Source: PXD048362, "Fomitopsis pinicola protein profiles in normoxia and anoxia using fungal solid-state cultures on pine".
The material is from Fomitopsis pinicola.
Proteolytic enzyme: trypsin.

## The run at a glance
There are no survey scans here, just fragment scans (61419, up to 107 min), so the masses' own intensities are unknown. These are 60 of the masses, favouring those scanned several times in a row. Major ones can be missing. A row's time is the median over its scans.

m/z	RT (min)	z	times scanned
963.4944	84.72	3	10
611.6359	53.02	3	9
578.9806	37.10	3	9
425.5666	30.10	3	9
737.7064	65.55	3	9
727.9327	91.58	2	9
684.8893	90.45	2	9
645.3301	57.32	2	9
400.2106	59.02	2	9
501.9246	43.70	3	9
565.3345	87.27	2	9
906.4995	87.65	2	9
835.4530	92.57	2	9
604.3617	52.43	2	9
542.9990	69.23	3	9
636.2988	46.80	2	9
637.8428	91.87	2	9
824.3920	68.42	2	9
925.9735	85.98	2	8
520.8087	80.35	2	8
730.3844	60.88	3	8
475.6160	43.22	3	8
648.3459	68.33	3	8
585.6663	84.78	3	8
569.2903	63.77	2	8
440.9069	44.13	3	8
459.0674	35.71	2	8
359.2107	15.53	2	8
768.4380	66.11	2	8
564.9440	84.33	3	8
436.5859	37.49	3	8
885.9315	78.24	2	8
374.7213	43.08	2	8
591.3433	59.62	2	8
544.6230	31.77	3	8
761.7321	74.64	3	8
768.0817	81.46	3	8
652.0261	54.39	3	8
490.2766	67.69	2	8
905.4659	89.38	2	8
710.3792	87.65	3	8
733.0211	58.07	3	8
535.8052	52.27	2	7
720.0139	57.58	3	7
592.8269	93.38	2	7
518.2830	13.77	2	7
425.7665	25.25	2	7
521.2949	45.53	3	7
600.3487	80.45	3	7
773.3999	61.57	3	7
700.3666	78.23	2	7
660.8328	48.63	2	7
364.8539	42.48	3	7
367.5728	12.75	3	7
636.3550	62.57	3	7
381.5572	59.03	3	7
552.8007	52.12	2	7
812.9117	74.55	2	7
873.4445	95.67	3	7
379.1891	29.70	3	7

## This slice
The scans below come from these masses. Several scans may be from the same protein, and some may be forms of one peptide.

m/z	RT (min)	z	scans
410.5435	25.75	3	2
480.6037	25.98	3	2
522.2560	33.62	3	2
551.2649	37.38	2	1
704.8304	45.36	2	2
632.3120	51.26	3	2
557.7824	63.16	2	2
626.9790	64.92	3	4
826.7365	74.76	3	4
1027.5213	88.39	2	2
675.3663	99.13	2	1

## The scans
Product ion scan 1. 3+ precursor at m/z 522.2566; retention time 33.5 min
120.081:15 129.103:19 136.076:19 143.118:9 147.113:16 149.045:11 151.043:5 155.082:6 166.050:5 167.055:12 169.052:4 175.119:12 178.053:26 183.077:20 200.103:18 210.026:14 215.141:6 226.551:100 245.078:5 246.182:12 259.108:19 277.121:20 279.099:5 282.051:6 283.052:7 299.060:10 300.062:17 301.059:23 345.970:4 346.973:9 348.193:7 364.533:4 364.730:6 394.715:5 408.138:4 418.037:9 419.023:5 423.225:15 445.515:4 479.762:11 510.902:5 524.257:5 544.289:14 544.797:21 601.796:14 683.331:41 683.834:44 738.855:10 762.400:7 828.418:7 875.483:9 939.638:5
Interpretation: AQYDEIGPSIC[+57.0215]RR
Probability: 99%
Protein: Uncharacterized protein (FOMPIDRAFT_1027245, S8FX09, Fomitopsis schrenkii)
Assignments:
120.081 15 n/a
129.103 19 n/a
136.076 19 Imm-Y
143.118 9 n/a
147.113 16 n/a
149.045 11 n/a
151.043 5 n/a
155.082 6 n/a
166.050 5 n/a
167.055 12 n/a
169.052 4 n/a
175.119 12 y1
178.053 26 n/a
183.077 20 b2-NH3
200.103 18 b2
210.026 14 n/a
215.141 6 n/a
226.551 100 n/a
245.078 5 n/a
246.182 12 n/a
259.108 19 n/a
277.121 20 n/a
279.099 5 n/a
282.051 6 n/a
283.052 7 n/a
299.060 10 n/a
300.062 17 n/a
301.059 23 n/a
345.970 4 n/a
346.973 9 n/a
348.193 7 n/a
364.533 4 n/a
364.730 6 n/a
394.715 5 y6++
408.138 4 int(YDE)
418.037 9 n/a
419.023 5 n/a
423.225 15 y7++
445.515 4 n/a
479.762 11 y8++
510.902 5 n/a
524.257 5 n/a
544.289 14 y9++
544.797 21 n/a
601.796 14 y10++
683.331 41 y11++
683.834 44 y11++ isotope
738.855 10 y12-NH3++
762.400 7 n/a
828.418 7 y7-NH3
875.483 9 n/a
939.638 5 n/a

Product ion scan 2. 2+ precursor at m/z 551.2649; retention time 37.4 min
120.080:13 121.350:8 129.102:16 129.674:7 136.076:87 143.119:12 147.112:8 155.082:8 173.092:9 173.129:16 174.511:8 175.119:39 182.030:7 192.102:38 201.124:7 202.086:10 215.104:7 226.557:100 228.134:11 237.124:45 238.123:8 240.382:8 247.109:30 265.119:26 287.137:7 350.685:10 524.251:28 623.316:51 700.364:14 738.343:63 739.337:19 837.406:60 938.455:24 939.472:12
Interpretation: YTVDVGYER
Probability: 99%
Protein: Uncharacterized protein (FOMPIDRAFT_1027245, S8FX09, Fomitopsis schrenkii)
Assignments:
120.080 13 n/a
121.350 8 n/a
129.102 16 n/a
129.674 7 n/a
136.076 87 Imm-Y
143.119 12 n/a
147.112 8 n/a
155.082 8 n/a
173.092 9 n/a
173.129 16 int(TV-CO)
174.511 8 n/a
175.119 39 y1
182.030 7 n/a
192.102 38 n/a
201.124 7 int(TV)
202.086 10 n/a
215.104 7 int(VD)
226.557 100 n/a
228.134 11 n/a
237.124 45 a2
238.123 8 n/a
240.382 8 n/a
247.109 30 b2-H2O
265.119 26 b2
287.137 7 y2-NH3
350.685 10 n/a
524.251 28 y4
623.316 51 y5
700.364 14 n/a
738.343 63 y6
739.337 19 n/a
837.406 60 y7
938.455 24 y8
939.472 12 n/a

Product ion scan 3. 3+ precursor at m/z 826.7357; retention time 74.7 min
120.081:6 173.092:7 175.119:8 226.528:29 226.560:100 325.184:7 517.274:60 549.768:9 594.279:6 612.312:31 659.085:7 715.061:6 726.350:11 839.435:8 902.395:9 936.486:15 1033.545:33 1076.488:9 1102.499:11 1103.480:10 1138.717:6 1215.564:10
Interpretation: AEPEDHYFLLTEPPLNPPENR
Probability: 90%
Protein: Uncharacterized protein (FOMPIDRAFT_1027245, S8FX09, Fomitopsis schrenkii)
Assignments:
120.081 6 Imm-F
173.092 7 a2
175.119 8 y1
226.528 29 n/a
226.560 100 n/a
325.184 7 n/a
517.274 60 y9++
549.768 9 n/a
594.279 6 n/a
612.312 31 y5
659.085 7 n/a
715.061 6 n/a
726.350 11 y6
839.435 8 y7
902.395 9 n/a
936.486 15 y8
1033.545 33 y9
1076.488 9 n/a
1102.499 11 b9
1103.480 10 n/a
1138.717 6 n/a
1215.564 10 b10

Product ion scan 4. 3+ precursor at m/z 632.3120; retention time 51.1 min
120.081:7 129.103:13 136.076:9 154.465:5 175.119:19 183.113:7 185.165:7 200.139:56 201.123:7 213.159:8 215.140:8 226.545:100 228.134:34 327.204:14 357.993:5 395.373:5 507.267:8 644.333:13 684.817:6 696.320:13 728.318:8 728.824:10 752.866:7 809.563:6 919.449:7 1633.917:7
Interpretation: NIVLSGGSTM[+15.9949]FQHFGQR
Probability: 99%
Protein: Uncharacterized protein (FOMPIDRAFT_1027245, S8FX09, Fomitopsis schrenkii)
Assignments:
120.081 7 Imm-F
129.103 13 n/a
136.076 9 n/a
154.465 5 n/a
175.119 19 y1
183.113 7 int(LS-H2O)
185.165 7 int(IV-CO)
200.139 56 a2
201.123 7 int(LS)
213.159 8 int(IV)
215.140 8 n/a
226.545 100 n/a
228.134 34 b2
327.204 14 b3
357.993 5 n/a
395.373 5 n/a
507.267 8 y4
644.333 13 y5
684.817 6 y12++
696.320 13 n/a
728.318 8 y13++
728.824 10 y13++ isotope
752.866 7 n/a
809.563 6 n/a
919.449 7 y7
1633.917 7 n/a

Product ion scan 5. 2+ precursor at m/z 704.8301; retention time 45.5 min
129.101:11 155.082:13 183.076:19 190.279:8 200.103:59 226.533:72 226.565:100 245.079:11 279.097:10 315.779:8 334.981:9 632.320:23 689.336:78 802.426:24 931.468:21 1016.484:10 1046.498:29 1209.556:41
Interpretation: AQYDEIGPSIC[+57.0215]R
Probability: 99%
Protein: Uncharacterized protein (FOMPIDRAFT_1027245, S8FX09, Fomitopsis schrenkii)
Assignments:
129.101 11 n/a
155.082 13 int(GP)
183.076 19 b2-NH3
190.279 8 n/a
200.103 59 b2
226.533 72 n/a
226.565 100 n/a
245.079 11 int(DE)
279.097 10 int(YD)
315.779 8 n/a
334.981 9 n/a
632.320 23 y5
689.336 78 y6
802.426 24 y7
931.468 21 y8
1016.484 10 n/a
1046.498 29 y9
1209.556 41 y10

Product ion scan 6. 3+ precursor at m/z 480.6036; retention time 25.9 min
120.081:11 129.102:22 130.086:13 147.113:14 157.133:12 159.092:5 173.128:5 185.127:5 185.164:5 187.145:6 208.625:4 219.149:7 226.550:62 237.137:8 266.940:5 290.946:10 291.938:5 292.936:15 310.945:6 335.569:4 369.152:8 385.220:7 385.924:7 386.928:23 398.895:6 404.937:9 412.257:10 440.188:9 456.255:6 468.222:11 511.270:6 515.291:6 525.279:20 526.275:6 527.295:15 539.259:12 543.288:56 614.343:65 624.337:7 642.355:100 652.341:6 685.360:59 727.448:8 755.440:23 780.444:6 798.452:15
Interpretation: RLDASVLASGSHVK
Probability: 99%
Protein: Uncharacterized protein (FOMPIDRAFT_1027245, S8FX09, Fomitopsis schrenkii)
Assignments:
120.081 11 n/a
129.102 22 y1-H2O
130.086 13 y1-NH3
147.113 14 y1
157.133 12 int(LA-CO)
159.092 5 n/a
173.128 5 n/a
185.127 5 int(LA)
185.164 5 n/a
187.145 6 n/a
208.625 4 n/a
219.149 7 n/a
226.550 62 n/a
237.137 8 int(HV)
266.940 5 n/a
290.946 10 n/a
291.938 5 n/a
292.936 15 n/a
310.945 6 n/a
335.569 4 n/a
369.152 8 int(SGSH)
385.220 7 b3
385.924 7 n/a
386.928 23 n/a
398.895 6 n/a
404.937 9 n/a
412.257 10 n/a
440.188 9 n/a
456.255 6 b4
468.222 11 n/a
511.270 6 n/a
515.291 6 a5
525.279 20 b5-H2O
526.275 6 n/a
527.295 15 y5
539.259 12 n/a
543.288 56 b5
614.343 65 n/a
624.337 7 b6-H2O
642.355 100 b6
652.341 6 n/a
685.360 59 y7
727.448 8 a7
755.440 23 b7
780.444 6 y8-H2O
798.452 15 y8

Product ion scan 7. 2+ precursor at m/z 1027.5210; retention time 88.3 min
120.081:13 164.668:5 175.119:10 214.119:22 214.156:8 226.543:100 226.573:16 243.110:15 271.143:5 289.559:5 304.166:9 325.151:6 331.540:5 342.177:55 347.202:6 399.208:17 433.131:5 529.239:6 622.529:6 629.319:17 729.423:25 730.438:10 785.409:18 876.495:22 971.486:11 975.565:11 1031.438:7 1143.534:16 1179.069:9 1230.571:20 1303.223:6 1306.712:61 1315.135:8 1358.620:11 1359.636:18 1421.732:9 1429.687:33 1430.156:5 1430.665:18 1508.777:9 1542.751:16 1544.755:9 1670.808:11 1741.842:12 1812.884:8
Interpretation: VGFAGNSDPSFVFPTAIATR
Probability: 90%
Protein: Uncharacterized protein (FOMPIDRAFT_1027245, S8FX09, Fomitopsis schrenkii)
Assignments:
120.081 13 Imm-F
164.668 5 n/a
175.119 10 y1
214.119 22 n/a
214.156 8 n/a
226.543 100 n/a
226.573 16 n/a
243.110 15 int(AGN)
271.143 5 n/a
289.559 5 n/a
304.166 9 b3
325.151 6 n/a
331.540 5 n/a
342.177 55 n/a
347.202 6 y3
399.208 17 n/a
433.131 5 n/a
529.239 6 b6-NH3
622.529 6 n/a
629.319 17 n/a
729.423 25 y7
730.438 10 n/a
785.409 18 n/a
876.495 22 y8
971.486 11 n/a
975.565 11 y9
1031.438 7 n/a
1143.534 16 n/a
1179.069 9 n/a
1230.571 20 n/a
1303.223 6 n/a
1306.712 61 y12
1315.135 8 n/a
1358.620 11 n/a
1359.636 18 n/a
1421.732 9 y13
1429.687 33 n/a
1430.156 5 n/a
1430.665 18 n/a
1508.777 9 y14
1542.751 16 n/a
1544.755 9 n/a
1670.808 11 n/a
1741.842 12 n/a
1812.884 8 n/a
Probably co-isolated: VNQIGTISESIQAAQLAQSDGWGVMVSHR [z=3] - b2 214.119, b3 342.177, y3 399.208, y5 629.319, y7 785.409, y8 971.486, y10 1143.534, y11 1230.571, y12 1358.620, y14 1542.751, y15 1670.808, y16 1741.842, y17 1812.884

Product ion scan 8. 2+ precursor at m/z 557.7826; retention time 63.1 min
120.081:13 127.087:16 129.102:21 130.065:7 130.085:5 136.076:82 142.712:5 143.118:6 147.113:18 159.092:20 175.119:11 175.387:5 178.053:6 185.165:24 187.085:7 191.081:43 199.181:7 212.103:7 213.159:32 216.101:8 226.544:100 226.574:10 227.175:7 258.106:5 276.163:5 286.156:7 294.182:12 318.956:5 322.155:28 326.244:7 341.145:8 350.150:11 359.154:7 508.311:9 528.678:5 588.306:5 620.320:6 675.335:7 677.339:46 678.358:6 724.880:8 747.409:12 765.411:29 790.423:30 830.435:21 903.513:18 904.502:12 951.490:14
Interpretation: YWEQTIFK
Probability: 99%
Protein: Uncharacterized protein (FOMPIDRAFT_1027245, S8FX09, Fomitopsis schrenkii)
Assignments:
120.081 13 Imm-F
127.087 16 n/a
129.102 21 y1-H2O
130.065 7 n/a
130.085 5 y1-NH3
136.076 82 Imm-Y
142.712 5 n/a
143.118 6 n/a
147.113 18 y1
159.092 20 Imm-W
175.119 11 n/a
175.387 5 n/a
178.053 6 n/a
185.165 24 n/a
187.085 7 n/a
191.081 43 n/a
199.181 7 n/a
212.103 7 n/a
213.159 32 n/a
216.101 8 n/a
226.544 100 n/a
226.574 10 n/a
227.175 7 n/a
258.106 5 n/a
276.163 5 n/a
286.156 7 n/a
294.182 12 y2
318.956 5 n/a
322.155 28 a2
326.244 7 n/a
341.145 8 int(EQT-H2O)
350.150 11 b2
359.154 7 int(EQT)
508.311 9 y4
528.678 5 n/a
588.306 5 n/a
620.320 6 n/a
675.335 7 n/a
677.339 46 n/a
678.358 6 n/a
724.880 8 n/a
747.409 12 y6-H2O
765.411 29 y6
790.423 30 n/a
830.435 21 n/a
903.513 18 n/a
904.502 12 n/a
951.490 14 y7

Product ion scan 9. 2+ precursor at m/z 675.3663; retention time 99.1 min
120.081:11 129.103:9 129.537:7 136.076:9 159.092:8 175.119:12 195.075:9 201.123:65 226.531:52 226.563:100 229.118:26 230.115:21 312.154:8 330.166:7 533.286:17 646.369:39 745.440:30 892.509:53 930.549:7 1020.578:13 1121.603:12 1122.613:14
Interpretation: DITQFVLNLMR
Probability: 99%
Protein: Uncharacterized protein (FOMPIDRAFT_1027245, S8FX09, Fomitopsis schrenkii)
Assignments:
120.081 11 Imm-F
129.103 9 n/a
129.537 7 n/a
136.076 9 n/a
159.092 8 n/a
175.119 12 y1
195.075 9 n/a
201.123 65 a2
226.531 52 n/a
226.563 100 n/a
229.118 26 b2
230.115 21 int(TQ)
312.154 8 b3-H2O
330.166 7 b3
533.286 17 y4
646.369 39 y5
745.440 30 y6
892.509 53 y7
930.549 7 n/a
1020.578 13 n/a
1121.603 12 y9
1122.613 14 y9 isotope

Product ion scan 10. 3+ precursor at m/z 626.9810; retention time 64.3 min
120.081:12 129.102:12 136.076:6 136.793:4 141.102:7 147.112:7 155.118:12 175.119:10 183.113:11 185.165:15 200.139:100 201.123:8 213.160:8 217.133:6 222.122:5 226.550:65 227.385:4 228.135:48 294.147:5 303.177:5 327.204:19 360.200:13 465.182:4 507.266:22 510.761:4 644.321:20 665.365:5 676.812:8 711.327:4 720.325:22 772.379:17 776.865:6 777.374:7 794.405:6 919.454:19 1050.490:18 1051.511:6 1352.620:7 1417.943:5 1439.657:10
Relative to scan 4, this peptide measures about 15.99 Da lighter. The peaks in common include scan 4's b2, b3, y1, y4, y5 and y7. Moved by the same mass, divided by the ion's charge: scan 4's y12++ to 676.812, y13++ to 720.325.
Interpretation: NIVLSGGSTMFQHFGQR
Probability: 99%
Protein: Uncharacterized protein (FOMPIDRAFT_1027245, S8FX09, Fomitopsis schrenkii)
Assignments:
120.081 12 Imm-F
129.102 12 n/a
136.076 6 n/a
136.793 4 n/a
141.102 7 n/a
147.112 7 n/a
155.118 12 n/a
175.119 10 y1
183.113 11 int(LS-H2O)
185.165 15 int(IV-CO)
200.139 100 a2
201.123 8 int(LS)
213.160 8 int(IV)
217.133 6 n/a
222.122 5 n/a
226.550 65 n/a
227.385 4 n/a
228.135 48 b2
294.147 5 n/a
303.177 5 y2
327.204 19 b3
360.200 13 y3
465.182 4 n/a
507.266 22 y4
510.761 4 n/a
644.321 20 y5
665.365 5 n/a
676.812 8 y12++
711.327 4 y13-H2O++
720.325 22 y13++
772.379 17 y6
776.865 6 y14++
777.374 7 y14++ isotope
794.405 6 n/a
919.454 19 y7
1050.490 18 y8
1051.511 6 n/a
1352.620 7 y12
1417.943 5 n/a
1439.657 10 y13

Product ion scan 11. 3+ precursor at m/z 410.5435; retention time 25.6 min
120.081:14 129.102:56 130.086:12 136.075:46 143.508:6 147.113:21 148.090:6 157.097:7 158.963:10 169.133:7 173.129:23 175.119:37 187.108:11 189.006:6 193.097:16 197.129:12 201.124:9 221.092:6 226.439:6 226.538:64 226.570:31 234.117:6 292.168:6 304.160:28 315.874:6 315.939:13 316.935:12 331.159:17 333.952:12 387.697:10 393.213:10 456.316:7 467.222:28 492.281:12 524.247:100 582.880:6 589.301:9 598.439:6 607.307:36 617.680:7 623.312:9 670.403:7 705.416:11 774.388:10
Compared with scan 2, this peptide measures about 128.09 Da heavier. Shared peaks include that scan's y1, y4 and y5. Shifted by that mass: scan 2's b2 to 393.213 (b3 here).
Interpretation: KYTVDVGYER
Probability: 99%
Protein: Uncharacterized protein (FOMPIDRAFT_1027245, S8FX09, Fomitopsis schrenkii)
Assignments:
120.081 14 n/a
129.102 56 int(VG-CO)
130.086 12 n/a
136.075 46 Imm-Y
143.508 6 n/a
147.113 21 n/a
148.090 6 n/a
157.097 7 int(VG)
158.963 10 n/a
169.133 7 n/a
173.129 23 int(TV-CO)
175.119 37 y1
187.108 11 n/a
189.006 6 n/a
193.097 16 int(GY-CO)
197.129 12 n/a
201.124 9 int(TV)
221.092 6 int(GY)
226.439 6 n/a
226.538 64 n/a
226.570 31 n/a
234.117 6 y3++
292.168 6 b2
304.160 28 y2
315.874 6 n/a
315.939 13 n/a
316.935 12 n/a
331.159 17 n/a
333.952 12 n/a
387.697 10 n/a
393.213 10 b3
456.316 7 n/a
467.222 28 y3
492.281 12 b4
524.247 100 y4
582.880 6 n/a
589.301 9 b5-H2O
598.439 6 n/a
607.307 36 b5
617.680 7 n/a
623.312 9 y5
670.403 7 n/a
705.416 11 n/a
774.388 10 n/a

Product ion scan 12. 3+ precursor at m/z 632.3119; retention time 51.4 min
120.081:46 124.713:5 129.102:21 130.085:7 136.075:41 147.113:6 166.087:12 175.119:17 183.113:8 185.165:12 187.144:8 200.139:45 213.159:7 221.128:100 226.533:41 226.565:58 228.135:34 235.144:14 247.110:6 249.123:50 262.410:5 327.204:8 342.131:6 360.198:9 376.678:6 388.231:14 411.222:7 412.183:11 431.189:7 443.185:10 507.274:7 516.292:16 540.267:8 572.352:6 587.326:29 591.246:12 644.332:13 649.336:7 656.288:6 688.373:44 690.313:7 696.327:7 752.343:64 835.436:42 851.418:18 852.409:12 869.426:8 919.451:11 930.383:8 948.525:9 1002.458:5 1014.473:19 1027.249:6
Same precursor as scan 4 and at about the same time. The peaks in common include scan 4's b2, b3, y1, y4, y5 and y7.
Interpretation: NIVLSGGSTM[+15.9949]FQHFGQR
Probability: 99%
Protein: Uncharacterized protein (FOMPIDRAFT_1027245, S8FX09, Fomitopsis schrenkii)
Assignments:
120.081 46 Imm-F
124.713 5 n/a
129.102 21 n/a
130.085 7 n/a
136.075 41 n/a
147.113 6 n/a
166.087 12 n/a
175.119 17 y1
183.113 8 n/a
185.165 12 n/a
187.144 8 n/a
200.139 45 a2
213.159 7 n/a
221.128 100 n/a
226.533 41 n/a
226.565 58 n/a
228.135 34 b2
235.144 14 n/a
247.110 6 n/a
249.123 50 n/a
262.410 5 n/a
327.204 8 b3
342.131 6 n/a
360.198 9 y3
376.678 6 n/a
388.231 14 n/a
411.222 7 n/a
412.183 11 n/a
431.189 7 n/a
443.185 10 n/a
507.274 7 y4
516.292 16 n/a
540.267 8 n/a
572.352 6 n/a
587.326 29 n/a
591.246 12 n/a
644.332 13 y5
649.336 7 n/a
656.288 6 y11++
688.373 44 n/a
690.313 7 n/a
696.327 7 n/a
752.343 64 n/a
835.436 42 n/a
851.418 18 n/a
852.409 12 b16-NH3++
869.426 8 n/a
919.451 11 y7
930.383 8 n/a
948.525 9 n/a
1002.458 5 n/a
1014.473 19 n/a
1027.249 6 n/a

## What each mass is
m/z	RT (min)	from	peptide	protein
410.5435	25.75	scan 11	KYTVDVGYER	Uncharacterized protein (S8FX09)
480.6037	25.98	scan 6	RLDASVLASGSHVK	Uncharacterized protein (S8FX09)
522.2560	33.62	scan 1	AQYDEIGPSIC[+57.0215]RR	Uncharacterized protein (S8FX09)
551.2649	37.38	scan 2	YTVDVGYER	Uncharacterized protein (S8FX09)
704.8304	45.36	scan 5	AQYDEIGPSIC[+57.0215]R	Uncharacterized protein (S8FX09)
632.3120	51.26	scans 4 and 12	NIVLSGGSTM[+15.9949]FQHFGQR	Uncharacterized protein (S8FX09)
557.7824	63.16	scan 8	YWEQTIFK	Uncharacterized protein (S8FX09)
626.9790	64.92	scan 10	NIVLSGGSTMFQHFGQR	Uncharacterized protein (S8FX09)
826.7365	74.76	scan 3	AEPEDHYFLLTEPPLNPPENR	Uncharacterized protein (S8FX09)
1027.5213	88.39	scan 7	VGFAGNSDPSFVFPTAIATR	Uncharacterized protein (S8FX09)
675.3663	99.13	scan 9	DITQFVLNLMR	Uncharacterized protein (S8FX09)

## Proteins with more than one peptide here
- Scans 1, 2, 3, 4, 5, 6, 7, 8, 9, 10, 11 and 12: 10 peptides of Uncharacterized protein (FOMPIDRAFT_1027245, S8FX09, Fomitopsis schrenkii). These scans cover residues 18-37, 103-110, 114-134, 210-220, 279-288, 331-347, 359-372 and 411-423 of its 431 residues.